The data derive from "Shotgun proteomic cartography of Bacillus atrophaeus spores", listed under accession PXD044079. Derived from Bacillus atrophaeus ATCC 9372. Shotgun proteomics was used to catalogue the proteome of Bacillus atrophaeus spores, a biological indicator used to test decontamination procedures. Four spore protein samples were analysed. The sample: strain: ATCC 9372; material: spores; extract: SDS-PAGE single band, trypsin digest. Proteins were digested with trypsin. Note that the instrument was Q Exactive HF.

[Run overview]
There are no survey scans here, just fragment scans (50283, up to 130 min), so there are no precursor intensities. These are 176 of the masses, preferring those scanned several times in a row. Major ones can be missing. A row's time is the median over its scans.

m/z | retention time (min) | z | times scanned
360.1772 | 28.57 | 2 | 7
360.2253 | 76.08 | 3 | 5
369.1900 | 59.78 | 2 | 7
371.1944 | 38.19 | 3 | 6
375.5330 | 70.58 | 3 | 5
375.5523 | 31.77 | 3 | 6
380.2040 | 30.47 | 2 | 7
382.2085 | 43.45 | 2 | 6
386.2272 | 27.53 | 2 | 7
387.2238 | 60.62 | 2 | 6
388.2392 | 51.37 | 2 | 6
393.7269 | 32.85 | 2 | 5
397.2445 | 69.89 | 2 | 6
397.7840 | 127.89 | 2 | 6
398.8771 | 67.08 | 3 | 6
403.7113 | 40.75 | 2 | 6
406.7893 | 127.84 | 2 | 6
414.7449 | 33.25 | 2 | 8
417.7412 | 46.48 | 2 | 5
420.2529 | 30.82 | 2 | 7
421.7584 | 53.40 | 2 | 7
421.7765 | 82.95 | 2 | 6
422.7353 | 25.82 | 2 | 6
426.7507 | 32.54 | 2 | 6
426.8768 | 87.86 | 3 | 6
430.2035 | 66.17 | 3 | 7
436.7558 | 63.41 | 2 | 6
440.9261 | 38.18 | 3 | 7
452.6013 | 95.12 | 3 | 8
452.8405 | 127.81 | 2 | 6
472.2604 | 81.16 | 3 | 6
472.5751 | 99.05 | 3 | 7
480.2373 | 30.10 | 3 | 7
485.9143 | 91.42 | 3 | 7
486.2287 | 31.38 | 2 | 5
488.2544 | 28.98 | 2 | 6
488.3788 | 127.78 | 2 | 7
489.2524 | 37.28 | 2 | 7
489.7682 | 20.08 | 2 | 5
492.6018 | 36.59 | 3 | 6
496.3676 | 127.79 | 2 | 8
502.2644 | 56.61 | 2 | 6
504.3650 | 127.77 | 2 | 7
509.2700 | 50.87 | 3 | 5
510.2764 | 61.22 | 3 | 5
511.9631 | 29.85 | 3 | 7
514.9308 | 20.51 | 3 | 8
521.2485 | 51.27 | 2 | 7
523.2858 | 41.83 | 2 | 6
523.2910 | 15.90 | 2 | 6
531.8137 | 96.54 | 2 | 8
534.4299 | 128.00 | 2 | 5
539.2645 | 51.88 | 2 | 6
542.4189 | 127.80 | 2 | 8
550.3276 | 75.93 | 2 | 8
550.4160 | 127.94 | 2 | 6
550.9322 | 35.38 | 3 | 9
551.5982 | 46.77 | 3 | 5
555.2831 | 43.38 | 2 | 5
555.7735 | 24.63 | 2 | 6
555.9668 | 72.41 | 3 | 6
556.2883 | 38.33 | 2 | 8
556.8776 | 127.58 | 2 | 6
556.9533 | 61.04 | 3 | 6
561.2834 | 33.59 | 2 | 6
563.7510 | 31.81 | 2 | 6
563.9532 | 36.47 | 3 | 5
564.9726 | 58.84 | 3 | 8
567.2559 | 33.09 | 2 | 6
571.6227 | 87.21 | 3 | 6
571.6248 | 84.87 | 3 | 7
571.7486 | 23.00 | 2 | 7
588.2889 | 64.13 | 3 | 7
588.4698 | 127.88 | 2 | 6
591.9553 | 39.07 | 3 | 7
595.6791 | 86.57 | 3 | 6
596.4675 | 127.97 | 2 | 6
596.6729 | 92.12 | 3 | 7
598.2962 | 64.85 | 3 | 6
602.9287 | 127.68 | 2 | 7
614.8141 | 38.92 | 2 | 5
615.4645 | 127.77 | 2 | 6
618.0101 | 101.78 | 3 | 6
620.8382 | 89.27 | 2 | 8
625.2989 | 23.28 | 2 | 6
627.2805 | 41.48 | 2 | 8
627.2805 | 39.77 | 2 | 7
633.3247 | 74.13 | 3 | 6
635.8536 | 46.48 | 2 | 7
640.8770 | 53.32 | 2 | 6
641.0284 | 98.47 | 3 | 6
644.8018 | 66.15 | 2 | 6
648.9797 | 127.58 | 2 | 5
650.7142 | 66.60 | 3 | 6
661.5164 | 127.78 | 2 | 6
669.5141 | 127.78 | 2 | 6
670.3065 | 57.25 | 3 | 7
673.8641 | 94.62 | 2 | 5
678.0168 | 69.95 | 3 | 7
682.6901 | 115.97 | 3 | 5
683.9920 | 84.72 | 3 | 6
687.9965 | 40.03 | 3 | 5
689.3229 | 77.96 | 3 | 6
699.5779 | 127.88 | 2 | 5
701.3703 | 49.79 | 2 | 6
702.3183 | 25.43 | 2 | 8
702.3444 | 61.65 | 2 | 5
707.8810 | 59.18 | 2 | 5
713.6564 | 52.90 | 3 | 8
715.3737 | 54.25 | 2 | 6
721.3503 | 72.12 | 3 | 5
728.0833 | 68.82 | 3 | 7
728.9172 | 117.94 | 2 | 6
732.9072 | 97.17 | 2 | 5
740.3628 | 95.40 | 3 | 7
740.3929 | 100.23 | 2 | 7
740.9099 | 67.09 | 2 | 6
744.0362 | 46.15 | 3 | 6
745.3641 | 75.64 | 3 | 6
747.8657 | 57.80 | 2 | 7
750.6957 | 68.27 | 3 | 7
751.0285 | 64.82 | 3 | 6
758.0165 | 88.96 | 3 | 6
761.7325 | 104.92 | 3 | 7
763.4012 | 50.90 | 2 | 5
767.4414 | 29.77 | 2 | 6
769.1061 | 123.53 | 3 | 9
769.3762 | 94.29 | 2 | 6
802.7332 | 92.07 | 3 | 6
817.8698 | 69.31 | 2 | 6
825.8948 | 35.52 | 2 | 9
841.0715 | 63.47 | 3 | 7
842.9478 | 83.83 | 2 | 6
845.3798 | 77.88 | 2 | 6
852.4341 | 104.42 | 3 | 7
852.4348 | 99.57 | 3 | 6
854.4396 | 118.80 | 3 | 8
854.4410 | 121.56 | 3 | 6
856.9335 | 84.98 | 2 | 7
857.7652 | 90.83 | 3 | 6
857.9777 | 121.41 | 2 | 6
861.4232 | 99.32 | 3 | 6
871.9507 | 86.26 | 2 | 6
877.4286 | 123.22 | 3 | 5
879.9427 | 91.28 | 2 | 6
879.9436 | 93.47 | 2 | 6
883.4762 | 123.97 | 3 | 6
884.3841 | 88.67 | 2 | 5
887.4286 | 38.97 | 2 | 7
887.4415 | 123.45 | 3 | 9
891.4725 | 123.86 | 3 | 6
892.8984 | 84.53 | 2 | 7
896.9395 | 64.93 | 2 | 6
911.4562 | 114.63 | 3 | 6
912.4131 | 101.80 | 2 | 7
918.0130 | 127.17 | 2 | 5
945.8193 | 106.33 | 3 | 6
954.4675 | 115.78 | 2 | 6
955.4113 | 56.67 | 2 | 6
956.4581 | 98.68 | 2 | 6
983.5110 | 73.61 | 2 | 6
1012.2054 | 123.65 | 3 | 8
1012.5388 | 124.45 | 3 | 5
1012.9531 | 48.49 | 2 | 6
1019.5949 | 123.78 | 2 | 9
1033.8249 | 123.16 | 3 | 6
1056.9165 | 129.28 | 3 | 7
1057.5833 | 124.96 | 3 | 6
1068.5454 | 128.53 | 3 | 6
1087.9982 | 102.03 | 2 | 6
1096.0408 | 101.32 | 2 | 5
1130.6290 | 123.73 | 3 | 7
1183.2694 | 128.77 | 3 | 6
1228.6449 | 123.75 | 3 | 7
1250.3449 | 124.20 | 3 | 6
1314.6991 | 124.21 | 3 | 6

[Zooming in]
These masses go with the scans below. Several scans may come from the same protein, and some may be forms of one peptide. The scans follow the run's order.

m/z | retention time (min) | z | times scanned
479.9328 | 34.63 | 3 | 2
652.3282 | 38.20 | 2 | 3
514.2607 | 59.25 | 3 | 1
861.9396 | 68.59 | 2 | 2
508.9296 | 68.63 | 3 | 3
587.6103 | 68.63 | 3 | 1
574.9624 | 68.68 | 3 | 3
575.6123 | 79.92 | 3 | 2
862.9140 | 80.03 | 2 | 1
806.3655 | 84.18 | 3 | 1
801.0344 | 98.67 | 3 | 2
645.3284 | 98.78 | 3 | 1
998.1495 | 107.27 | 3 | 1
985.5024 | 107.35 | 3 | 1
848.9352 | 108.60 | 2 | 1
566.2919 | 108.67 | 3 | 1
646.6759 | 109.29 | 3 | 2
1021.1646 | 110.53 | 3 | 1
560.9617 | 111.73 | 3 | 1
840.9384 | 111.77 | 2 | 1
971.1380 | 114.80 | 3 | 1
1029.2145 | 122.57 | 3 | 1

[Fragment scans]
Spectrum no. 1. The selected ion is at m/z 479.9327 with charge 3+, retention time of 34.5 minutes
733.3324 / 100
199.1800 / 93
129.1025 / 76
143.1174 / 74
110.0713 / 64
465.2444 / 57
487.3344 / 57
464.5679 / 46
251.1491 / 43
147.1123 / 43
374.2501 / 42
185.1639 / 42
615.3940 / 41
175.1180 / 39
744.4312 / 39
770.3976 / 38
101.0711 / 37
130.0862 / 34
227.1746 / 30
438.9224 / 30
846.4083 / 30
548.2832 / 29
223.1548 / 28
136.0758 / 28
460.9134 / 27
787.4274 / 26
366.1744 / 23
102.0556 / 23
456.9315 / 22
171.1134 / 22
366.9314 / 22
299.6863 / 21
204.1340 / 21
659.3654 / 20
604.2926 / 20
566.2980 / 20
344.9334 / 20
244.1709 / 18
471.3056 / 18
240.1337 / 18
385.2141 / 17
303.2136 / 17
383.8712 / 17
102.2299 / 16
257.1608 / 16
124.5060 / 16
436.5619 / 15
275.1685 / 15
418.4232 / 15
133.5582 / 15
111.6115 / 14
First choice: HLDVTQEQLAKR
Posterior probability: 0.99
From: Site-specific DNA-binding protein (BATR1942_18560, A0ABN3ZFH8)
Fragment ions: 101.07 is Imm-Q, 102.06 is Imm-E, 110.07 is Imm-H, 175.12 is y1, 223.15 is a2, 244.17 is y4(2+), 251.15 is b2, 299.69 is y5-NH3(2+), 303.21 is y2, 366.17 is b3, 374.25 is y3, 465.24 is b4, 487.33 is y4, 548.28 is b5-H2O, 566.30 is b5, 615.39 is y5, 744.43 is y6

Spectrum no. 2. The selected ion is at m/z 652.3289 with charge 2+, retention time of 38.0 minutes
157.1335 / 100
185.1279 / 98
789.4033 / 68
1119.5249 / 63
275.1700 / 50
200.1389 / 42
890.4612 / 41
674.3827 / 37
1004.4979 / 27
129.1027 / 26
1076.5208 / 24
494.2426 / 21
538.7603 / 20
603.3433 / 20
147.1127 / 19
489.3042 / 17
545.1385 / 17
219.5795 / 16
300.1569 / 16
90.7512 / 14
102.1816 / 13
First choice: LADNTDANTIGAK
Posterior probability: 0.99
From: Heat stress induced protein (BATR1942_01355, A0ABM5LTQ7)
Fragment ions: 129.10 is y1-H2O, 147.11 is y1, 157.13 is a2, 185.13 is b2, 200.14 is y2-H2O, 275.17 is y3, 300.16 is b3, 489.30 is y5, 494.24 is y10-NH3(2+), 603.34 is y6, 674.38 is y7, 789.40 is y8, 890.46 is y9, 1004.50 is y10, 1119.52 is y11

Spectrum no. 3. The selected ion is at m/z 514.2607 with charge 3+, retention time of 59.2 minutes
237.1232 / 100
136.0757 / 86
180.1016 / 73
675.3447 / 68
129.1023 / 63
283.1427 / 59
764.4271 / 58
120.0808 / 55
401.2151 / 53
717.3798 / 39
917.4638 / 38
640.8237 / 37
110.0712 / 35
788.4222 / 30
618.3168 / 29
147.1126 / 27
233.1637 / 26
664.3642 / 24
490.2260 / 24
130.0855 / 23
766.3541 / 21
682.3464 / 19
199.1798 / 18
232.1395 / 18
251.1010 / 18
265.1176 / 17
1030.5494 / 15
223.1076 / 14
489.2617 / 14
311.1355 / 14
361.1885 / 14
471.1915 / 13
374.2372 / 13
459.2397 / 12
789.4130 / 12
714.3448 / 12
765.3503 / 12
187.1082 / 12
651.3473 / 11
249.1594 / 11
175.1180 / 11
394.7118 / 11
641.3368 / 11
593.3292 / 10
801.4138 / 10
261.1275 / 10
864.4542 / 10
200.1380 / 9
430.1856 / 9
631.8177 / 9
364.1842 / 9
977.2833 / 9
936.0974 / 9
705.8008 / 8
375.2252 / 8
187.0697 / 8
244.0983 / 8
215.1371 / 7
First choice: IM[Oxidation]SYIEIGKEEGR
Posterior probability: 0.99
From: 1-pyrroline-5-carboxylate dehydrogenase (rocA, A0ABM5M4L2)
Fragment ions: 136.08 is Imm-Y, 175.12 is y1, 232.14 is y2, 261.13 is b2, 361.19 is y3, 364.18 is SYI internal, 394.71 is y7(2+), 459.24 is y8(2+), 490.23 is y4, 618.32 is y5, 631.82 is y11-H2O(2+), 640.82 is y11(2+), 675.34 is y6, 682.35 is y12-CH4SO(2+), 714.34 is y12(2+), 788.42 is y7, 917.46 is y8, 1030.55 is y9

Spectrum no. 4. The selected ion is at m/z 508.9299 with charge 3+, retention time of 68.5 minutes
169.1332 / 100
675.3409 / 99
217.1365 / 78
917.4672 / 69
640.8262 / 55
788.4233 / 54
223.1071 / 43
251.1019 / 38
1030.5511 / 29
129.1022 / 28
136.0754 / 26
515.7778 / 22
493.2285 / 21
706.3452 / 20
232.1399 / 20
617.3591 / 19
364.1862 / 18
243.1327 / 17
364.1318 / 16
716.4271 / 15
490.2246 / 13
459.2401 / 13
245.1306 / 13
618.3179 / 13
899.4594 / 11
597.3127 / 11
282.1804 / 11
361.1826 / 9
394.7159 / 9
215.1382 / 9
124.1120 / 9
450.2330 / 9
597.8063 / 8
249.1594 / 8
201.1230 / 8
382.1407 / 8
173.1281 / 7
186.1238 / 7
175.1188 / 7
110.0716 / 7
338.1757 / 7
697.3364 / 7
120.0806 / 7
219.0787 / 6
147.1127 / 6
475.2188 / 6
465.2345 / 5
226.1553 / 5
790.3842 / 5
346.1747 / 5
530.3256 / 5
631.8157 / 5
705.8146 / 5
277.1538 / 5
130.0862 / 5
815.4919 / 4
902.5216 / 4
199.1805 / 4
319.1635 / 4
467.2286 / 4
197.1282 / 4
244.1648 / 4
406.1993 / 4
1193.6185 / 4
Against scan 3, this peptide measures about 15.99 Da lighter. Recurring here: that scan's y5, y6, y7, y7(2+), y8, y8(2+), y9 and y11(2+). Shifted by that mass, divided by the ion's charge: scan 3's b2 to 245.13, y12(2+) to 706.35.
First choice: IMSYIEIGKEEGR
Posterior probability: 0.99
From: 1-pyrroline-5-carboxylate dehydrogenase (rocA, A0ABM5M4L2)
Fragment ions: 136.08 is Imm-Y, 175.12 is y1, 186.12 is GK internal, 215.14 is IE-CO internal, 217.14 is a2, 219.08 is MS internal, 223.11 is SY-CO internal, 232.14 is y2, 243.13 is IE internal, 245.13 is b2, 249.16 is YI-CO internal, 251.10 is SY internal, 277.15 is YI internal, 338.18 is y6(2+), 346.17 is SYI-H2O internal, 361.18 is y3, 364.13 is MSY-H2O internal, 364.19 is SYI internal, 382.14 is MSY internal, 394.72 is y7(2+), 406.20 is YIE internal, 450.23 is y8-H2O(2+), 459.24 is y8(2+), 490.22 is y4, 493.23 is SYIE internal, 515.78 is y9(2+), 597.31 is y10(2+), 618.32 is y5, 631.82 is y11-H2O(2+), 640.83 is y11(2+), 675.34 is y6, 697.34 is y12-H2O(2+), 706.35 is y12(2+), 788.42 is y7, 899.46 is y8-H2O, 917.47 is y8, 1030.55 is y9, 1193.62 is y10

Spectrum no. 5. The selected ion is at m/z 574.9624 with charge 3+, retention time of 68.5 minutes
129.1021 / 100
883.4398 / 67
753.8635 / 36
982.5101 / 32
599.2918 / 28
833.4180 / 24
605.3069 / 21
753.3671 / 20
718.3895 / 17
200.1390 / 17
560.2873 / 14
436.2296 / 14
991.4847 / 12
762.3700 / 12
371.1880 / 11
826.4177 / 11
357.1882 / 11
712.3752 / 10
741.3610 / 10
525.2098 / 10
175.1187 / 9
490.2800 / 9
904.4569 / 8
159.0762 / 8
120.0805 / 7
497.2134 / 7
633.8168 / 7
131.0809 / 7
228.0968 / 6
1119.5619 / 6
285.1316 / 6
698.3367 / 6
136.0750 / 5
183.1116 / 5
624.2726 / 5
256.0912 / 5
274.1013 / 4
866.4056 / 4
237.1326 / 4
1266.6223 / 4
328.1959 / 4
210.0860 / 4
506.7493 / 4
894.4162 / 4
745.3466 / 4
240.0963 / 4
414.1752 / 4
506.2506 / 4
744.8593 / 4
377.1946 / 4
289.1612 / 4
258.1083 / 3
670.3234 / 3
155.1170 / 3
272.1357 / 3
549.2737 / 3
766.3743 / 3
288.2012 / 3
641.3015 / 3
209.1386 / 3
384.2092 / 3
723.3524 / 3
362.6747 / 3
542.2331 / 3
First choice: AKQEFHVGNLYFNR
Posterior probability: 0.99
From: 1-pyrroline-5-carboxylate dehydrogenase (rocA, A0ABM5M4L2)
Fragment ions: 120.08 is Imm-F, 136.08 is Imm-Y, 175.12 is y1, 183.11 is b2-NH3, 200.14 is b2, 209.14 is HV-CO internal, 237.13 is HV internal, 240.10 is QE-H2O internal, 258.11 is QE internal, 272.14 is y2-NH3, 285.13 is FH internal, 289.16 is y2, 328.20 is b3, 362.67 is b6-NH3(2+), 371.19 is b6(2+), 414.18 is EFH internal, 436.23 is y3, 506.25 is b9(2+), 506.75 is b9(2+) 13C, 542.23 is QEFH internal, 560.29 is y9(2+), 599.29 is y4, 633.82 is y10(2+), 698.34 is y11(2+), 712.38 is y5, 723.35 is b6-H2O, 741.36 is b6, 753.37 is y12-H2O(2+), 753.86 is y12-NH3(2+), 762.37 is y12(2+), 766.37 is b13-NH3(2+), 826.42 is y6, 866.41 is y7-NH3, 883.44 is y7, 982.51 is y8, 1119.56 is y9, 1266.62 is y10
Probably mixed in: ASSADIDLMAR, charge 2, m/z 575.28; its peaks: 159.08 is b2, 377.19 is y3, 490.28 is y4, 605.31 is y5, 718.39 is y6, 833.42 is y7, 904.46 is y8, 991.48 is y9

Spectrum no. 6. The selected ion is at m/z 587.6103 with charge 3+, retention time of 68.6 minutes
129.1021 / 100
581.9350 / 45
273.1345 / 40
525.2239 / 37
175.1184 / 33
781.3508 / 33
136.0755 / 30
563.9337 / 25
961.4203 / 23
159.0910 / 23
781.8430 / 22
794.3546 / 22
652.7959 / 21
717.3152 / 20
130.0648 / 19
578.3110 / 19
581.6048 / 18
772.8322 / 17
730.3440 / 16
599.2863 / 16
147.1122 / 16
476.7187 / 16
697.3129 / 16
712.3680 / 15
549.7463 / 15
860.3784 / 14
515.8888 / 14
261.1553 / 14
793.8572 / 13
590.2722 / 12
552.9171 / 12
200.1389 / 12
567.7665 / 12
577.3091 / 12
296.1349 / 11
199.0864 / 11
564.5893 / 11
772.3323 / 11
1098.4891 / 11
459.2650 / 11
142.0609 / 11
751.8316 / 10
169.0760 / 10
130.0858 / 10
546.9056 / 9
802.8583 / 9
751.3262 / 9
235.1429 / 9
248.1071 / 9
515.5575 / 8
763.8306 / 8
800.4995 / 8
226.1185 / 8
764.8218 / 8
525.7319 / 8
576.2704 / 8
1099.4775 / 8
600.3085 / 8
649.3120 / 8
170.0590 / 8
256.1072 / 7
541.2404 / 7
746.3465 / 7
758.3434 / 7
First choice: NWYVVHTYSGYENK picked at isotope +1
Posterior probability: 0.90
From: Transcription termination/antitermination protein NusG (nusG, A0ABM5M3M5)
Fragment ions: 129.10 is y1-H2O, 130.09 is y1-NH3, 136.08 is Imm-Y, 147.11 is y1, 159.09 is Imm-W, 261.16 is y2, 273.13 is a2, 549.75 is y9(2+), 581.60 is p-NH3(3+), 581.94 is p-NH3(3+) 13C, 590.27 is y10-H2O(2+), 599.29 is y10(2+), 697.31 is y6, 730.34 is y12(2+), 860.38 is y7, 961.42 is y8, 1098.49 is y9

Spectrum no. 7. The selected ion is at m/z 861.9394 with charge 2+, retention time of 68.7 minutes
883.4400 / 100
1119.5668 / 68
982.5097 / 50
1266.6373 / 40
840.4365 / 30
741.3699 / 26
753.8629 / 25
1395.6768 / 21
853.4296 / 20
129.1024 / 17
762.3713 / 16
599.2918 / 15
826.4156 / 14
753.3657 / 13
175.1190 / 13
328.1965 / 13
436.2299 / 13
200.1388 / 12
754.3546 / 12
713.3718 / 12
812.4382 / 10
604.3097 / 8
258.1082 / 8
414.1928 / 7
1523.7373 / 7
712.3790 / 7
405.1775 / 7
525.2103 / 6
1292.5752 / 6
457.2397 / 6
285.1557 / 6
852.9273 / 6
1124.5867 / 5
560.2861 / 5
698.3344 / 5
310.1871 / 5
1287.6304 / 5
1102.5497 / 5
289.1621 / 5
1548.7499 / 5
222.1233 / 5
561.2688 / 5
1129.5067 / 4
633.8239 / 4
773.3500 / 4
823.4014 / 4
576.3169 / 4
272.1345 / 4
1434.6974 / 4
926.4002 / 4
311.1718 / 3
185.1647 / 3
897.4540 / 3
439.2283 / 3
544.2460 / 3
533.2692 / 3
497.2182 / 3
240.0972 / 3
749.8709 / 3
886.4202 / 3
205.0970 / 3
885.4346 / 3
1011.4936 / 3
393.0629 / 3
Same neutral mass as scan 5, in a different charge state and at about the same time. Recurring here: scan 5's y7, y8, y9, y9(2+), y10, y10(2+), y11(2+) and y12(2+).
First choice: AKQEFHVGNLYFNR
Posterior probability: 0.99
From: 1-pyrroline-5-carboxylate dehydrogenase (rocA, A0ABM5M4L2)
Fragment ions: 175.12 is y1, 200.14 is b2, 240.10 is QE-H2O internal, 258.11 is QE internal, 272.13 is y2-NH3, 285.16 is GNL internal, 289.16 is y2, 310.19 is b3-H2O, 311.17 is b3-NH3, 328.20 is b3, 405.18 is QEF internal, 436.23 is y3, 439.23 is b4-H2O, 457.24 is b4, 533.27 is KQEF internal, 560.29 is y9(2+), 576.32 is a5, 599.29 is y4, 604.31 is b5, 633.82 is y10(2+), 698.33 is y11(2+), 712.38 is y5, 713.37 is a6, 741.37 is b6, 753.37 is y12-H2O(2+), 753.86 is y12-NH3(2+), 762.37 is y12(2+), 812.44 is a7, 823.40 is b7-NH3, 826.42 is y6, 840.44 is b7, 852.93 is p-H2O(2+), 853.43 is p-NH3(2+), 883.44 is y7, 897.45 is b8, 982.51 is y8, 1011.49 is b9, 1102.55 is y9-NH3, 1119.57 is y9, 1124.59 is b10, 1266.64 is y10, 1287.63 is b11, 1395.68 is y11, 1434.70 is b12, 1523.74 is y12, 1548.75 is b13

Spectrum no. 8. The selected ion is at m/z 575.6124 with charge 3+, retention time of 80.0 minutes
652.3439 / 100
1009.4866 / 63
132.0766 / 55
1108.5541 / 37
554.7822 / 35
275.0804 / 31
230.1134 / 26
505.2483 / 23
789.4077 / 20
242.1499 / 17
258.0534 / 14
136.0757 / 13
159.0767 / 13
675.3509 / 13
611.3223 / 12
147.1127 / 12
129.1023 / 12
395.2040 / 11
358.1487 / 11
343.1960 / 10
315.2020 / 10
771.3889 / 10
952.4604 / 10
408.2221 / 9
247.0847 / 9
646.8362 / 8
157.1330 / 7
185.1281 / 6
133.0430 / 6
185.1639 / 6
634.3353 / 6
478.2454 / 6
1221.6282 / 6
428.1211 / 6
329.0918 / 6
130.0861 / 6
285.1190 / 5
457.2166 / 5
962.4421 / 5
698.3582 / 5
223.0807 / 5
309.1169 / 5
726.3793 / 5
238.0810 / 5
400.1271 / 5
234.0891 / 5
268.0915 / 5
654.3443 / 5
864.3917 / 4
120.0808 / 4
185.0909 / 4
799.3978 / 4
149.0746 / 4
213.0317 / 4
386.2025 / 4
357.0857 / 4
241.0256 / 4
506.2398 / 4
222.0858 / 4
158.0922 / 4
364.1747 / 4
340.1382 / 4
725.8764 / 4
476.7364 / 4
First choice: NC[Carbamidomethyl]TGAIVGYHPFGGFK
Posterior probability: 0.99
From: 1-pyrroline-5-carboxylate dehydrogenase (rocA, A0ABM5M4L2)
Fragment ions: 120.08 is Imm-F, 129.10 is y1-H2O, 130.09 is y1-NH3, 133.04 is Imm-C(cam), 136.08 is Imm-Y, 147.11 is y1, 157.13 is AI-CO internal, 159.08 is TG internal, 185.13 is AI internal, 230.11 is TGA internal, 242.15 is GAI internal, 247.08 is a2, 258.05 is b2-NH3, 275.08 is b2, 343.20 is TGAI internal, 358.15 is GYH internal, 395.20 is y7(2+), 408.22 is y4, 457.22 is VGYH internal, 476.74 is y8(2+), 505.25 is y9(2+), 506.24 is PFGGF internal, 554.78 is y10(2+), 611.32 is y11(2+), 646.84 is y12(2+), 652.34 is y6, 675.35 is y13(2+), 725.88 is y14(2+), 726.38 is y14(2+) 13C, 789.41 is y7, 952.46 is y8, 1009.49 is y9, 1108.55 is y10, 1221.63 is y11

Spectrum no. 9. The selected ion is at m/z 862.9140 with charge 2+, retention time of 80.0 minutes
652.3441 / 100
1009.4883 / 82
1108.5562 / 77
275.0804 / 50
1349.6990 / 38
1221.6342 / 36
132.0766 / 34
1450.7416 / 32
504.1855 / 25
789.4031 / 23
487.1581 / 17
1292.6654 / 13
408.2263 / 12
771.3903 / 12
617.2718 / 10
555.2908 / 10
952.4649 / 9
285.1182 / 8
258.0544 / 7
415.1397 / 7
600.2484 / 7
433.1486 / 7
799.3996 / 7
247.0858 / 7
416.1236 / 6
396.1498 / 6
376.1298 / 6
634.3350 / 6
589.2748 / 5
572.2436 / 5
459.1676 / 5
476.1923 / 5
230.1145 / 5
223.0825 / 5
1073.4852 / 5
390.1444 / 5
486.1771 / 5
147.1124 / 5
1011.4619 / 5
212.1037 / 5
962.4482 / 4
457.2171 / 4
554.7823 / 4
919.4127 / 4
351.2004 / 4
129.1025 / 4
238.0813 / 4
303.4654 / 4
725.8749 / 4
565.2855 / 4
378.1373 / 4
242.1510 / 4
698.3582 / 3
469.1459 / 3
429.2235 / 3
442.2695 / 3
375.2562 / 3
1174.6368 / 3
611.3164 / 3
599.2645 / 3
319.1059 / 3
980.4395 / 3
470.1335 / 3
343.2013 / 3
Same neutral mass as scan 8, at another charge and at about the same time. The peaks in common include that scan's y7, y8, y9, y10, y10(2+), y11, y11(2+) and y14(2+).
First choice: NC[Carbamidomethyl]TGAIVGYHPFGGFK
Posterior probability: 0.99
From: 1-pyrroline-5-carboxylate dehydrogenase (rocA, A0ABM5M4L2)
Fragment ions: 129.10 is y1-H2O, 147.11 is y1, 212.10 is TGA-H2O internal, 230.11 is TGA internal, 242.15 is GAI internal, 247.09 is a2, 258.05 is b2-NH3, 275.08 is b2, 319.11 is C[Carbamidomethyl]TG internal, 351.20 is y3, 376.13 is b3, 390.14 is C[Carbamidomethyl]TGA internal, 408.23 is y4, 415.14 is b4-H2O, 416.12 is b4-NH3, 433.15 is b4, 457.22 is VGYH internal, 476.19 is a5, 486.18 is b5-H2O, 487.16 is b5-NH3, 504.19 is b5, 554.78 is y10(2+), 555.29 is y5, 589.27 is a6, 599.26 is b6-H2O, 600.25 is b6-NH3, 611.32 is y11(2+), 617.27 is b6, 652.34 is y6, 725.87 is y14(2+), 789.40 is y7, 952.46 is y8, 1009.49 is y9, 1073.49 is b10, 1108.56 is y10, 1221.63 is y11, 1292.67 is y12, 1349.70 is y13, 1450.74 is y14

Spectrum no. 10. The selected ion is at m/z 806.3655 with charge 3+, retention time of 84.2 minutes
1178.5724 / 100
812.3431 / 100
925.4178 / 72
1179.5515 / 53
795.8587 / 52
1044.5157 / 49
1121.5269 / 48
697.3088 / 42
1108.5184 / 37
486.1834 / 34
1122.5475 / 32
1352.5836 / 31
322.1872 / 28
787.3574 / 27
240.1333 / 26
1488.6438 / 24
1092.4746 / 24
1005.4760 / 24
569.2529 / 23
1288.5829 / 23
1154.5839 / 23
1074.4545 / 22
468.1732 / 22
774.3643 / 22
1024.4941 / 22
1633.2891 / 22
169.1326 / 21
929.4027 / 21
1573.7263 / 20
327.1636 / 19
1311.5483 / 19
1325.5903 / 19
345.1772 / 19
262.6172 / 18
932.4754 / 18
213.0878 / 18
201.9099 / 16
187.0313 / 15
First choice: VSASPDSADVYM[Oxidation]GPVIDQGSYDK
Posterior probability: 0.90
From: 1-pyrroline-5-carboxylate dehydrogenase (rocA, A0ABM5M4L2)
Fragment ions: 240.13 is b3-H2O, 327.16 is b4-H2O, 345.18 is b4, 569.25 is y5, 697.31 is y6, 812.34 is y7, 925.42 is y8, 929.40 is b10, 1024.49 is y9, 1074.45 is b11-H2O, 1092.47 is b11, 1121.53 is y10, 1178.57 is y11, 1325.59 is y12, 1488.64 is y13

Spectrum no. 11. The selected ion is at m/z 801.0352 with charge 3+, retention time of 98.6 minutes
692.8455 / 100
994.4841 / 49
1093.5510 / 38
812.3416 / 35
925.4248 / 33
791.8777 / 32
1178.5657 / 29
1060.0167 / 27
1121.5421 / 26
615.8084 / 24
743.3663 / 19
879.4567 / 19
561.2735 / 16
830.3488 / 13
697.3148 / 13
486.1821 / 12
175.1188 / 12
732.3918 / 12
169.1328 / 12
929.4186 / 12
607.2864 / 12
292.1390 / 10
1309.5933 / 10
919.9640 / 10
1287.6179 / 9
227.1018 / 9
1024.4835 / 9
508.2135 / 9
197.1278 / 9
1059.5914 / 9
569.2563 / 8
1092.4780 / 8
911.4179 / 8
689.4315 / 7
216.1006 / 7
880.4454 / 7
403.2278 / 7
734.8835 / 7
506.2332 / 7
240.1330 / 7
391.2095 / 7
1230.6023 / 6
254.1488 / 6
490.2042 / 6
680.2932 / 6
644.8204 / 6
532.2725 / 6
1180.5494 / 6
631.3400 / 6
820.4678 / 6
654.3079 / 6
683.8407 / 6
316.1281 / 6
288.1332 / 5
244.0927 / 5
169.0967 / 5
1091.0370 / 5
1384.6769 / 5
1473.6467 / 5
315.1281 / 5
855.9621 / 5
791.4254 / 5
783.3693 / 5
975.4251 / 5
Compared with scan 10, this peptide measures about 15.99 Da lighter. Recurring here: scan 10's b11, y5, y6, y7, y8, y9, y10 and y11. Shifted by that mass: scan 10's y12 to 1309.59.
First choice: VSASPDSADVYMGPVIDQGSYDK
Posterior probability: 0.90
From: 1-pyrroline-5-carboxylate dehydrogenase (rocA, A0ABM5M4L2)
Fragment ions: 169.10 is b2-H2O, 240.13 is b3-H2O, 254.15 is GPV internal, 486.18 is PDSAD internal, 561.27 is y10(2+), 569.26 is y5, 680.29 is y6-NH3, 697.31 is y6, 812.34 is y7, 830.35 is b9, 911.42 is b10-H2O, 925.42 is y8, 929.42 is b10, 1024.48 is y9, 1092.48 is b11, 1121.54 is y10, 1178.57 is y11, 1309.59 is y12

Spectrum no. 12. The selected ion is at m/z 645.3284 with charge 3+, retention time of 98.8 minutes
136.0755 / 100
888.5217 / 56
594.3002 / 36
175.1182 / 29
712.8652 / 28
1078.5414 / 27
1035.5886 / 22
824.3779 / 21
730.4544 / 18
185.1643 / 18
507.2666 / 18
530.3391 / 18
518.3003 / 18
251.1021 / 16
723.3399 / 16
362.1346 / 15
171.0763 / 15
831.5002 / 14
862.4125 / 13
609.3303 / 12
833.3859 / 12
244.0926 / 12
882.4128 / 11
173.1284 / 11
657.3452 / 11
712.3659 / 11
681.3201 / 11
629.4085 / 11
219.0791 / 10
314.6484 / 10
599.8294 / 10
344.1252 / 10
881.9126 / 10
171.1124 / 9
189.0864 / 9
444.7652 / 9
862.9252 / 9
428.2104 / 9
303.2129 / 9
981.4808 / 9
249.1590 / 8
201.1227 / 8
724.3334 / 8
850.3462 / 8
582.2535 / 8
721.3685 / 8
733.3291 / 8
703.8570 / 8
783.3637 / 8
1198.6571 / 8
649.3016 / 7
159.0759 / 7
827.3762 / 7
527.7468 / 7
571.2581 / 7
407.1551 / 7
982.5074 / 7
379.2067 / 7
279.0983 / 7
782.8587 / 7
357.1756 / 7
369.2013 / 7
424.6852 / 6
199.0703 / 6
First choice: ESYLQDYFGTTVNIKR
Posterior probability: 0.99
From: Site-specific DNA-binding protein (BATR1942_18560, A0ABN3ZFH8)
Fragment ions: 136.08 is Imm-Y, 159.08 is GT internal, 173.13 is TV-CO internal, 175.12 is y1, 189.09 is a2, 199.07 is b2-H2O, 201.12 is TV internal, 244.09 is QD internal, 251.10 is SY internal, 279.10 is DY internal, 303.21 is y2, 357.18 is LQD internal, 362.13 is b3-H2O, 407.16 is QDY internal, 444.77 is y8(2+), 518.30 is y9(2+), 530.34 is y4, 599.83 is y10(2+), 629.41 is y5, 657.35 is y11(2+), 712.37 is y12-H2O(2+), 712.87 is y12-NH3(2+), 721.37 is y12(2+), 730.45 is y6, 831.50 is y7, 888.52 is y8, 1035.59 is y9, 1198.66 is y10

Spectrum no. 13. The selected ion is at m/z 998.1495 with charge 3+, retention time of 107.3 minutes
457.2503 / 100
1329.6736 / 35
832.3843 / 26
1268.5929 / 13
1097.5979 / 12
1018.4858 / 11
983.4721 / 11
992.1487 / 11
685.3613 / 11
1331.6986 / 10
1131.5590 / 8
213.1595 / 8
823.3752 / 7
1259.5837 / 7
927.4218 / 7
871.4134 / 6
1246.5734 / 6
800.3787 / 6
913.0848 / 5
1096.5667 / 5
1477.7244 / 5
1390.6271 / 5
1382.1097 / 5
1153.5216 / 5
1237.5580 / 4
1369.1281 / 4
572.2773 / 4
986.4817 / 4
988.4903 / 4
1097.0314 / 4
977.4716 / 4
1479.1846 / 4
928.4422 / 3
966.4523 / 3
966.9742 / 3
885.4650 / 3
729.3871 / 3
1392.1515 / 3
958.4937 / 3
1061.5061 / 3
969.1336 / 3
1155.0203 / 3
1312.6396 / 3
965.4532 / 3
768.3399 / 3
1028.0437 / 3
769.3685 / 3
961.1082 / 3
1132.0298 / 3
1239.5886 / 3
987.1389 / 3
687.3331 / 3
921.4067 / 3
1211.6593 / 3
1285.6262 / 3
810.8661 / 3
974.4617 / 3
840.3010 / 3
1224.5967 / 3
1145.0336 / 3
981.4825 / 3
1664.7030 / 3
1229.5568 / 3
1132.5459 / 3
First choice: LVSGGTGDDSKGYFIKPTIFADLDPNAR with a calcium ion in place of two protons (+37.947 Da) (unlocalised)
Posterior probability: 0.40
Close rivals: other - 0.60
From: 1-pyrroline-5-carboxylate dehydrogenase (rocA, A0ABM5M4L2), if the peptide is right
Fragment ions: 213.16 is b2, 457.25 is y4, 572.28 is y5, 685.36 is y6, 687.33 is b8, 729.39 is y13(2+), 768.34 is b15(2+), 800.38 is y7, 823.38 is b16-H2O(2+), 832.38 is b16(2+), 840.30 is b9, 871.41 is y8, 992.15 is p-H2O(3+), 1018.49 is y9, 1061.51 is b20(2+), 1097.03 is b21(2+), 1131.56 is y10, 1145.03 is y20-NH3(2+), 1239.59 is y22(2+), 1259.58 is b24-H2O(2+), 1268.59 is b24(2+), 1312.64 is y12-NH3, 1329.67 is y12, 1382.11 is y26-NH3(2+), 1390.63 is y26(2+)

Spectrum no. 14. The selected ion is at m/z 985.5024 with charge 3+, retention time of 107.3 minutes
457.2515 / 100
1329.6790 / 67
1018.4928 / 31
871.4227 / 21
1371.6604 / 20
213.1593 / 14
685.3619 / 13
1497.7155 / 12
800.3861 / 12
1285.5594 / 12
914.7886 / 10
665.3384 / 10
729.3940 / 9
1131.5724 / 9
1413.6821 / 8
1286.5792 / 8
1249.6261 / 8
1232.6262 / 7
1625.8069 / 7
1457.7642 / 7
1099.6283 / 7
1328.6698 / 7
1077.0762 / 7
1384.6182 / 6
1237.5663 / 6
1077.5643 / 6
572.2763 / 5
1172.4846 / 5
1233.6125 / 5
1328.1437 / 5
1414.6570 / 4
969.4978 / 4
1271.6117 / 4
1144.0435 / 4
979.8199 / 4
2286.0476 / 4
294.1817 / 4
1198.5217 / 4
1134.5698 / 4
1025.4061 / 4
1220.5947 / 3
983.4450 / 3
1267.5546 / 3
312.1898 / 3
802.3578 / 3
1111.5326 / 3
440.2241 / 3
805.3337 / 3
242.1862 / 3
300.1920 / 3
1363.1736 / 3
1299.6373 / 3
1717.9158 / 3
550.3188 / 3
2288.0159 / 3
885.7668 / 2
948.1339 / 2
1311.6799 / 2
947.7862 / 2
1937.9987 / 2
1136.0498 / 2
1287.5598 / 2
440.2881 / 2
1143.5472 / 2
First choice: LVSGGTGDDSKGYFIKPTIFADLDPNAR
Posterior probability: 0.99
From: 1-pyrroline-5-carboxylate dehydrogenase (rocA, A0ABM5M4L2)
Fragment ions: 213.16 is b2, 242.19 is IK internal, 294.18 is PTI-H2O internal, 300.19 is b3, 312.19 is PTI internal, 440.22 is y4-NH3, 440.29 is IKPT internal, 457.25 is y4, 572.28 is y5, 665.34 is y12(2+), 685.36 is y6, 729.39 is y13(2+), 800.39 is y7, 802.36 is b9, 871.42 is y8, 885.77 is y25(3+), 969.50 is y17(2+), 979.82 is p-NH3(3+), 1018.49 is y9, 1077.08 is y19(2+), 1131.57 is y10, 1134.57 is y20(2+), 1220.59 is y22(2+), 1232.63 is y11, 1237.57 is b13, 1249.63 is b24(2+), 1299.64 is y24(2+), 1311.68 is y12-H2O, 1328.14 is y25(2+), 1329.68 is y12, 1363.17 is y26-NH3(2+), 1371.66 is y26(2+), 1384.62 is b14, 1457.76 is y13, 1497.72 is b15, 1625.81 is b16, 1717.92 is y15, 1938.00 is y17

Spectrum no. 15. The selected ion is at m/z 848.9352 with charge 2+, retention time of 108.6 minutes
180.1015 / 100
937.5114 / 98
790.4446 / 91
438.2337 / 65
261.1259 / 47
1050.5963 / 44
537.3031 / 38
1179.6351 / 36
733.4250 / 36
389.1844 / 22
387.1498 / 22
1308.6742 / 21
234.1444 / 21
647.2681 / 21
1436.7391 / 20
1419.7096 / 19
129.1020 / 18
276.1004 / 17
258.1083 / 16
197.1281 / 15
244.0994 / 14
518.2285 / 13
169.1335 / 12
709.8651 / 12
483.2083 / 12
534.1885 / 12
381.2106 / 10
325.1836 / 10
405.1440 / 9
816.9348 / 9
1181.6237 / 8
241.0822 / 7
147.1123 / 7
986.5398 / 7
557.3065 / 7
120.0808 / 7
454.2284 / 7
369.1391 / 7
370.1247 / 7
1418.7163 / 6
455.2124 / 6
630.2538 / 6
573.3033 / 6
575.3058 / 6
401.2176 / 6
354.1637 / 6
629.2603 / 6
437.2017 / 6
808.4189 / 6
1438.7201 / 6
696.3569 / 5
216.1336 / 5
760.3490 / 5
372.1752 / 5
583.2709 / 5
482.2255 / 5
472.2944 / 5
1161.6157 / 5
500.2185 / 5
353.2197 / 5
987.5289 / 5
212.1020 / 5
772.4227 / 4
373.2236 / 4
First choice: LM[Oxidation]QEEIFGPVVGFSK
Posterior probability: 0.99
From: 1-pyrroline-5-carboxylate dehydrogenase (rocA, A0ABM5M4L2)
Fragment ions: 120.08 is Imm-F, 129.10 is y1-H2O, 147.11 is y1, 197.13 is b2-CH4SO, 216.13 is y2-H2O, 234.14 is y2, 258.11 is QE internal, 261.13 is b2, 276.10 is M[Oxidation]Q internal, 325.18 is b3-CH4SO, 353.22 is GPVV internal, 354.16 is EEI-H2O internal, 369.14 is QEE-H2O internal, 372.18 is EEI internal, 381.21 is y3, 387.15 is QEE internal, 389.18 is b3, 401.22 is FGPV internal, 405.14 is M[Oxidation]QE internal, 438.23 is y4, 454.23 is b4-CH4SO, 500.22 is b4-H2O, 518.23 is b4, 534.19 is M[Oxidation]QEE internal, 537.30 is y5, 583.27 is b5-CH4SO, 629.26 is b5-H2O, 647.27 is b5, 696.36 is b6-CH4SO, 709.87 is y13-H2O(2+), 733.43 is y7, 760.35 is b6, 790.44 is y8, 816.93 is p-CH4SO(2+), 937.51 is y9, 1050.60 is y10, 1179.64 is y11, 1308.67 is y12, 1418.72 is y13-H2O, 1419.71 is y13-NH3, 1436.74 is y13

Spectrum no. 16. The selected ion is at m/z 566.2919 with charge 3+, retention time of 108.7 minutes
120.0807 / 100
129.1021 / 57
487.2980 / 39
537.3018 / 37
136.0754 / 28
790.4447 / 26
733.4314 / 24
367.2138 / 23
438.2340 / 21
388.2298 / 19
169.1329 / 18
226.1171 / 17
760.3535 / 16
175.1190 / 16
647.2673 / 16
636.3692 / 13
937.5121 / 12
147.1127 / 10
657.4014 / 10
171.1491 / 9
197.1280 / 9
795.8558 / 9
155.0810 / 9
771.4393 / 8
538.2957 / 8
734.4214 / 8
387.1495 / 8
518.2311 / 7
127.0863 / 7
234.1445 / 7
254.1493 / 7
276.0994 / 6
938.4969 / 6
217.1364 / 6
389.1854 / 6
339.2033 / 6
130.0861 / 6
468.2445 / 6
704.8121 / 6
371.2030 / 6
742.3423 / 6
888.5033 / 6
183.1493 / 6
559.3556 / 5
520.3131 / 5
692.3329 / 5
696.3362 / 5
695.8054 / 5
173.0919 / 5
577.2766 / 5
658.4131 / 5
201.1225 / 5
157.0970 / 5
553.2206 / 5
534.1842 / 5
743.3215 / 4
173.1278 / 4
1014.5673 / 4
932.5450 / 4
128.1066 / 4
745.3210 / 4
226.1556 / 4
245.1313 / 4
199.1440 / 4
Same neutral mass as scan 15, at another charge and at about the same time. Shared peaks include that scan's b5, b6, y1, y2, y4, y5, y8 and y9.
First choice: LM[Oxidation]QEEIFGPVVGFSK
Posterior probability: 0.99
From: 1-pyrroline-5-carboxylate dehydrogenase (rocA, A0ABM5M4L2)
Fragment ions: 120.08 is Imm-F, 127.09 is GP-CO internal, 129.10 is y1-H2O, 130.09 is y1-NH3, 147.11 is y1, 155.08 is GP internal, 157.10 is VG internal, 171.15 is VV-CO internal, 197.13 is b2-CH4SO, 199.14 is VV internal, 234.14 is y2, 254.15 is GPV internal, 276.10 is M[Oxidation]Q internal, 367.21 is y7(2+), 387.15 is QEE internal, 389.19 is b3, 438.23 is y4, 518.23 is b4, 534.18 is M[Oxidation]QEE internal, 537.30 is y5, 636.37 is y6, 647.27 is b5, 742.34 is b6-H2O, 743.32 is b6-NH3, 760.35 is b6, 790.44 is y8, 937.51 is y9

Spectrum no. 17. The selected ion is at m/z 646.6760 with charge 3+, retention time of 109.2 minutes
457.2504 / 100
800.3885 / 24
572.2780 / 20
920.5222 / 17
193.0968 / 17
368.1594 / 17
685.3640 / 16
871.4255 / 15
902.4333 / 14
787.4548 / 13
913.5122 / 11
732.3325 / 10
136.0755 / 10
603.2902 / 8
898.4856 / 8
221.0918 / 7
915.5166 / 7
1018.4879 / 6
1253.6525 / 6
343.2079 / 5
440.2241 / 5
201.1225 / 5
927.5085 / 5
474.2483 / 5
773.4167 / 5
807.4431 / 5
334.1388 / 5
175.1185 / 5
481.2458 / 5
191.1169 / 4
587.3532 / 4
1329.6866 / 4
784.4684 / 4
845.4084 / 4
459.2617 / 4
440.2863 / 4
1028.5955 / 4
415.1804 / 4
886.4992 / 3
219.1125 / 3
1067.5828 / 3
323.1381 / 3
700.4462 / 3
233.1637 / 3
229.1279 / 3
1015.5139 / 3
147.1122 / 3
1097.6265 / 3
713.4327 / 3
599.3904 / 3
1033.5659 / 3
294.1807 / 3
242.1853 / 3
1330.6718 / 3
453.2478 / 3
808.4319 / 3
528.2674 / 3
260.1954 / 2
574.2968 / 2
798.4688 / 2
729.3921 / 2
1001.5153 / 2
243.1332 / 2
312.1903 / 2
Against scan 14, the neutral mass is about 1016.48 Da lighter. Shared peaks include scan 14's y4, y5, y6, y7, y8, y9, y12 and y13(2+). Moved by the same mass: that scan's b13 to 221.09 (b2 here), b15 to 481.25 (b4 here).
First choice: GYFIKPTIFADLDPNAR
Posterior probability: 0.99
From: 1-pyrroline-5-carboxylate dehydrogenase (rocA, A0ABM5M4L2)
Fragment ions: 136.08 is Imm-Y, 175.12 is y1, 191.12 is FA-CO internal, 193.10 is a2, 219.11 is FA internal, 221.09 is b2, 229.13 is y4(2+), 242.19 is IK internal, 294.18 is PTI-H2O internal, 312.19 is PTI internal, 334.14 is FAD internal, 368.16 is b3, 415.18 is ADLD internal, 440.22 is y4-NH3, 440.29 is IKPT internal, 453.25 is a4, 457.25 is y4, 459.26 is PTIF internal, 481.25 is b4, 572.28 is y5, 685.36 is y6, 729.39 is y13(2+), 800.39 is y7, 807.44 is b7, 871.43 is y8, 920.52 is b8, 1018.49 is y9, 1067.58 is b9, 1253.65 is b11, 1329.69 is y12

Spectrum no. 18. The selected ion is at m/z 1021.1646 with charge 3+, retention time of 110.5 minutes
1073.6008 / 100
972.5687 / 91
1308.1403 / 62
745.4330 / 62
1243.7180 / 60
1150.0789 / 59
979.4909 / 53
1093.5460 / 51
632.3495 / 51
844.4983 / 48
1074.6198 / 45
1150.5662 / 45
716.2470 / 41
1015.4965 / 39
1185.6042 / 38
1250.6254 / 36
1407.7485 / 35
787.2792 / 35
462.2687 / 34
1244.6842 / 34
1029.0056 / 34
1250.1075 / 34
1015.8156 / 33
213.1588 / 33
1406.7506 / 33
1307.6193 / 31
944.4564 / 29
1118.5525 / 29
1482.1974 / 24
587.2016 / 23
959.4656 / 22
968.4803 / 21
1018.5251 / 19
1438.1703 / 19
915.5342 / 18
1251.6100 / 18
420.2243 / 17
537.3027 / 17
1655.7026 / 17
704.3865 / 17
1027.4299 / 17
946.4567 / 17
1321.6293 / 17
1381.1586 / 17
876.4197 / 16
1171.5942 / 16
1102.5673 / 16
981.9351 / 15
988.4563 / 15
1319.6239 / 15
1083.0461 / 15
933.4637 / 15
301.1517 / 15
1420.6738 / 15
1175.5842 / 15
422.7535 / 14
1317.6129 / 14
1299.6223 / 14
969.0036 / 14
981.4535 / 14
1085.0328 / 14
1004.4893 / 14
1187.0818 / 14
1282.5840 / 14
First choice: VSNFDEALEVANNTEYGLTGAVITNNRK with a sodium ion in place of a proton (+21.982 Da); the site is not settled
Posterior probability: 0.90
From: 1-pyrroline-5-carboxylate dehydrogenase (rocA, A0ABM5M4L2)
Fragment ions: 213.16 is VI internal, 301.15 is b3, 422.75 is y7(2+), 537.30 is y10(2+), 632.35 is y5, 745.43 is y6, 844.50 is y7, 876.42 is b8, 915.53 is y8, 968.48 is y18(2+), 972.57 is y9, 1015.50 is p-NH3(3+), 1027.43 is b9, 1073.60 is y10, 1085.03 is y20-NH3(2+), 1093.55 is y20(2+), 1150.08 is y21(2+), 1185.60 is y22(2+), 1243.72 is y12, 1250.11 is y23(2+), 1307.62 is y24(2+), 1381.16 is y25(2+), 1406.75 is y13, 1407.75 is y13 13C, 1438.17 is y26(2+), 1655.70 is b15

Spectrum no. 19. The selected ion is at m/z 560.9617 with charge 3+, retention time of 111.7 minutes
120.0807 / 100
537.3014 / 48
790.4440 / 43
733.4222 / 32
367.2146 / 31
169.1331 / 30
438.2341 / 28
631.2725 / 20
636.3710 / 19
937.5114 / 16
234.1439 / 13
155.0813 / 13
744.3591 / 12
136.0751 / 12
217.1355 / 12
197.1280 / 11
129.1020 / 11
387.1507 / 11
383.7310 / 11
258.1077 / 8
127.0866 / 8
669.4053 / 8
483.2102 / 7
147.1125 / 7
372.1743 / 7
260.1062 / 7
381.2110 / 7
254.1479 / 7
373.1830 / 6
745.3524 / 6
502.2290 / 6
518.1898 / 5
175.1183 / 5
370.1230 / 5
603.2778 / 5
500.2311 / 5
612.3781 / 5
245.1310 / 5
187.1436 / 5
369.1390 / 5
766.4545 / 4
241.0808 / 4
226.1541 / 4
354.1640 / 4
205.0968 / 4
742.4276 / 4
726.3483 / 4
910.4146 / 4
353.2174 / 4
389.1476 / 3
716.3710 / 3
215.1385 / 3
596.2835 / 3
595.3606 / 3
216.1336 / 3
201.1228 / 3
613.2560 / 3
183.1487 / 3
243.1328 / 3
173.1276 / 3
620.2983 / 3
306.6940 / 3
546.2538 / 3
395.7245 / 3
Relative to scan 16, this peptide measures about 15.99 Da lighter. The peaks in common include scan 16's y1, y2, y4, y5, y6, y7(2+), y8 and y9. Moved by the same mass: scan 16's b4 to 502.23, b5 to 631.27, b6 to 744.36.
First choice: LMQEEIFGPVVGFSK
Posterior probability: 0.99
From: 1-pyrroline-5-carboxylate dehydrogenase (rocA, A0ABM5M4L2)
Fragment ions: 120.08 is Imm-F, 127.09 is GP-CO internal, 129.10 is y1-H2O, 147.11 is y1, 155.08 is GP internal, 169.13 is PV-CO internal, 197.13 is PV internal, 205.10 is FG internal, 215.14 is EI-CO internal, 216.13 is y2-H2O, 217.14 is a2, 234.14 is y2, 243.13 is EI internal, 245.13 is b2, 254.15 is GPV internal, 258.11 is QE internal, 260.11 is MQ internal, 353.22 is GPVV internal, 354.16 is EEI-H2O internal, 367.21 is y7(2+), 369.14 is QEE-H2O internal, 372.17 is EEI internal, 381.21 is y3, 387.15 is QEE internal, 389.15 is MQE internal, 395.72 is y8(2+), 438.23 is y4, 500.23 is QEEI internal, 502.23 is b4, 518.19 is MQEE internal, 537.30 is y5, 603.28 is a5, 631.27 is b5, 636.37 is y6, 726.35 is b6-H2O, 733.42 is y7, 744.36 is b6, 790.44 is y8, 937.51 is y9

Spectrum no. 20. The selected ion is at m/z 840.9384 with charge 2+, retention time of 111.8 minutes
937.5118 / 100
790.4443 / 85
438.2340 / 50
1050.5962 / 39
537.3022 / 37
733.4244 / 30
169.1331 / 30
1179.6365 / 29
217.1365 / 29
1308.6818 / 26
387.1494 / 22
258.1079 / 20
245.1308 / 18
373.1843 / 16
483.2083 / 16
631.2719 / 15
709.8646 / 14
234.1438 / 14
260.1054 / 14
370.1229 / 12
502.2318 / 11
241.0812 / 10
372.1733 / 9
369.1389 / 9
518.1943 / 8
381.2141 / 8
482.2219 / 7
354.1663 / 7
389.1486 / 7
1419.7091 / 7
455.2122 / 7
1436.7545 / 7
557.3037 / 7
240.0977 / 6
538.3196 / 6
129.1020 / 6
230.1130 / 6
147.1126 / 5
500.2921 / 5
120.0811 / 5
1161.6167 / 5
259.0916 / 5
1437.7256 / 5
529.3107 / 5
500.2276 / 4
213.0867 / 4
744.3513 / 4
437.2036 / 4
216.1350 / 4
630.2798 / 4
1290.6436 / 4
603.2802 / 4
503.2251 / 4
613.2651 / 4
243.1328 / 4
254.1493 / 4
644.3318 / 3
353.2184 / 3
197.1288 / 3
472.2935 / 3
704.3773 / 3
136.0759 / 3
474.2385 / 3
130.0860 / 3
Same neutral mass as scan 19, in a different charge state and at about the same time. Shared peaks include that scan's y1, y2, y3, y4, y5, y7, y8 and y9.
First choice: LMQEEIFGPVVGFSK
Posterior probability: 0.99
From: 1-pyrroline-5-carboxylate dehydrogenase (rocA, A0ABM5M4L2)
Fragment ions: 120.08 is Imm-F, 129.10 is y1-H2O, 130.09 is y1-NH3, 147.11 is y1, 169.13 is PV-CO internal, 197.13 is PV internal, 216.14 is y2-H2O, 217.14 is a2, 230.11 is QE-CO internal, 234.14 is y2, 240.10 is QE-H2O internal, 241.08 is EE-H2O internal, 243.13 is EI internal, 245.13 is b2, 254.15 is GPV internal, 258.11 is QE internal, 259.09 is EE internal, 260.11 is MQ internal, 353.22 is GPVV internal, 354.17 is EEI-H2O internal, 369.14 is QEE-H2O internal, 372.17 is EEI internal, 373.18 is b3, 381.21 is y3, 387.15 is QEE internal, 389.15 is MQE internal, 438.23 is y4, 474.24 is a4, 502.23 is b4, 518.19 is MQEE internal, 537.30 is y5, 603.28 is a5, 613.27 is b5-H2O, 631.27 is b5, 709.86 is y13-H2O(2+), 733.42 is y7, 744.35 is b6, 790.44 is y8, 937.51 is y9, 1050.60 is y10, 1161.62 is y11-H2O, 1179.64 is y11, 1308.68 is y12, 1419.71 is y13-NH3, 1436.75 is y13

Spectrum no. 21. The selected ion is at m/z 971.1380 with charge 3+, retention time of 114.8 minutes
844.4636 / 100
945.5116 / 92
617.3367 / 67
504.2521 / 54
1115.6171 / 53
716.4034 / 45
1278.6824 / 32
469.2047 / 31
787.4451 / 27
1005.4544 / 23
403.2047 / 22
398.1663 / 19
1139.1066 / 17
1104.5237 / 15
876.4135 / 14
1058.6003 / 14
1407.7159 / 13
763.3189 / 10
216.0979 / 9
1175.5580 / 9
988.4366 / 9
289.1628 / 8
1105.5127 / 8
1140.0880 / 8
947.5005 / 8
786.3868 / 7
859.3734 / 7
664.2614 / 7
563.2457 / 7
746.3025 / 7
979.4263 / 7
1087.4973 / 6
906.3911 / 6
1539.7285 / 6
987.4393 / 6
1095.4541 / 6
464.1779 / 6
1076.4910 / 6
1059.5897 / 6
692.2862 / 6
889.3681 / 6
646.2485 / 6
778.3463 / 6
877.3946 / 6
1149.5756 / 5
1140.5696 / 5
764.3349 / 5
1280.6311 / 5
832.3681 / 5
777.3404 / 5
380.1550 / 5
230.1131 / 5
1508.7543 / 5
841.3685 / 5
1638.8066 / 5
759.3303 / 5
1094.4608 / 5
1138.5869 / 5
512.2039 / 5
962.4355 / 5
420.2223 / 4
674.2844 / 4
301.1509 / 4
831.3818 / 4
First choice: VSNFDEALEVANNTEYGLTGAVITNNR
Posterior probability: 0.99
From: 1-pyrroline-5-carboxylate dehydrogenase (rocA, A0ABM5M4L2)
Fragment ions: 216.10 is NT internal, 230.11 is TGA internal, 289.16 is y2, 301.15 is b3, 403.20 is y3, 464.18 is SNFD internal, 504.25 is y4, 563.25 is b5, 617.34 is y5, 674.28 is b6-H2O, 692.29 is b6, 716.40 is y6, 746.30 is b7-NH3, 763.32 is b7, 787.45 is y7, 844.46 is y8, 859.37 is b8-NH3, 876.41 is b8, 945.51 is y9, 987.44 is b9-H2O, 988.44 is b9-NH3, 1005.45 is b9, 1058.60 is y10, 1087.50 is b10-NH3, 1104.52 is b10, 1115.62 is y11, 1175.56 is b11, 1278.68 is y12, 1407.72 is y13, 1508.75 is y14

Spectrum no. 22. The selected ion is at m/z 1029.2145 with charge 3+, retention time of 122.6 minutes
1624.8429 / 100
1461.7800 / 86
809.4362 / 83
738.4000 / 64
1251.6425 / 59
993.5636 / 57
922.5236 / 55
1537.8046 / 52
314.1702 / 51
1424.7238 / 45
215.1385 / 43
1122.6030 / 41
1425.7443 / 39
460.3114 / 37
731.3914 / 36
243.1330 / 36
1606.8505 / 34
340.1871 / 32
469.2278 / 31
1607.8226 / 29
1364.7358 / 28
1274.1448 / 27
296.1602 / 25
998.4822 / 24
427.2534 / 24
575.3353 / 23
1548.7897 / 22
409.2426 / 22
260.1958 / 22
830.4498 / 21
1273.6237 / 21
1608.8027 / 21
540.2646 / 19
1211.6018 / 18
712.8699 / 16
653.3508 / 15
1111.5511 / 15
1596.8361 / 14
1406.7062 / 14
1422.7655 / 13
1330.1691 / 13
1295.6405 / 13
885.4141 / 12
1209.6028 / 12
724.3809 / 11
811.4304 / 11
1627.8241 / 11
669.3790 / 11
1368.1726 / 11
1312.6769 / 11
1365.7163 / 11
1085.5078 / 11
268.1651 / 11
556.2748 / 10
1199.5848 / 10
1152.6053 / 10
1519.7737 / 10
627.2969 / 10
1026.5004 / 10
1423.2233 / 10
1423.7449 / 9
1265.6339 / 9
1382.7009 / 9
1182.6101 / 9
First choice: EIALLENLQREDLSPLEEALAYDSLLK
Posterior probability: 0.99
From: Site-specific DNA-binding protein (BATR1942_18560, A0ABN3ZFH8)
Fragment ions: 215.14 is a2, 243.13 is b2, 260.20 is y2, 296.16 is b3-H2O, 314.17 is b3, 340.19 is PLE internal, 409.24 is b4-H2O, 427.25 is b4, 460.31 is y4, 469.23 is PLEE internal, 540.26 is PLEEA internal, 575.34 is y5, 653.35 is PLEEAL internal, 669.38 is b6, 712.87 is b12(2+), 731.39 is y13(2+), 738.40 is y6, 809.44 is y7, 922.52 is y8, 993.56 is y9, 1122.60 is y10, 1251.64 is y11, 1364.74 is y12, 1424.72 is b12, 1461.78 is y13, 1537.80 is b13, 1606.85 is b14-H2O, 1607.82 is b14-NH3, 1624.84 is b14

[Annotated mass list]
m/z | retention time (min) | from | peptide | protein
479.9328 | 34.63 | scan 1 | HLDVTQEQLAKR | Site-specific DNA-binding protein (A0ABN3ZFH8)
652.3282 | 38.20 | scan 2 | LADNTDANTIGAK | Heat stress induced protein (A0ABM5LTQ7)
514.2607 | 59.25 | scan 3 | IM[Oxidation]SYIEIGKEEGR | rocA
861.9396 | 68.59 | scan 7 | AKQEFHVGNLYFNR | rocA
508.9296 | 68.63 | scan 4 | IMSYIEIGKEEGR | rocA
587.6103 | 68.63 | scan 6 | NWYVVHTYSGYENK picked at isotope +1 | nusG
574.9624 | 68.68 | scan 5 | AKQEFHVGNLYFNR | rocA
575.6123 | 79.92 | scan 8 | NC[Carbamidomethyl]TGAIVGYHPFGGFK | rocA
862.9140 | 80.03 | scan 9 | NC[Carbamidomethyl]TGAIVGYHPFGGFK | rocA
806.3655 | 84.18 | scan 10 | VSASPDSADVYM[Oxidation]GPVIDQGSYDK | rocA
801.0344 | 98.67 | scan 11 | VSASPDSADVYMGPVIDQGSYDK | rocA
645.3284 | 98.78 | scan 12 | ESYLQDYFGTTVNIKR | Site-specific DNA-binding protein (A0ABN3ZFH8)
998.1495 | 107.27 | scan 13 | LVSGGTGDDSKGYFIKPTIFADLDPNAR + a calcium ion in place of two protons (+37.947 Da) (site open) (only a guess) | rocA, if the peptide is right
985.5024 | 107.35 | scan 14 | LVSGGTGDDSKGYFIKPTIFADLDPNAR | rocA
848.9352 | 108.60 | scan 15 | LM[Oxidation]QEEIFGPVVGFSK | rocA
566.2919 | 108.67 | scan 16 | LM[Oxidation]QEEIFGPVVGFSK | rocA
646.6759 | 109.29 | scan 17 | GYFIKPTIFADLDPNAR | rocA
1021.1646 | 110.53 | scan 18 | VSNFDEALEVANNTEYGLTGAVITNNRK with a sodium ion in place of a proton (+21.982 Da) (unlocalised) | rocA
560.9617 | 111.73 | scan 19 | LMQEEIFGPVVGFSK | rocA
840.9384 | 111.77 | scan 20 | LMQEEIFGPVVGFSK | rocA
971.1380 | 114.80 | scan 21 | VSNFDEALEVANNTEYGLTGAVITNNR | rocA
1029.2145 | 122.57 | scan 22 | EIALLENLQREDLSPLEEALAYDSLLK | Site-specific DNA-binding protein (A0ABN3ZFH8)

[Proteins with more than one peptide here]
- Scans 1, 12 and 22: 3 peptides of Site-specific DNA-binding protein (BATR1942_18560, A0ABN3ZFH8). These scans cover residues 103-141 and 235-250 of its 279 residues.
- Scans 3, 4, 5, 7, 8, 9, 10, 11, 14, 15, 16, 17, 18, 19, 20 and 21: 9 peptides of 1-pyrroline-5-carboxylate dehydrogenase (rocA, A0ABM5M4L2). These scans cover residues 348-454 and 459-488 of its 515 residues. Scan 13 may belong here too.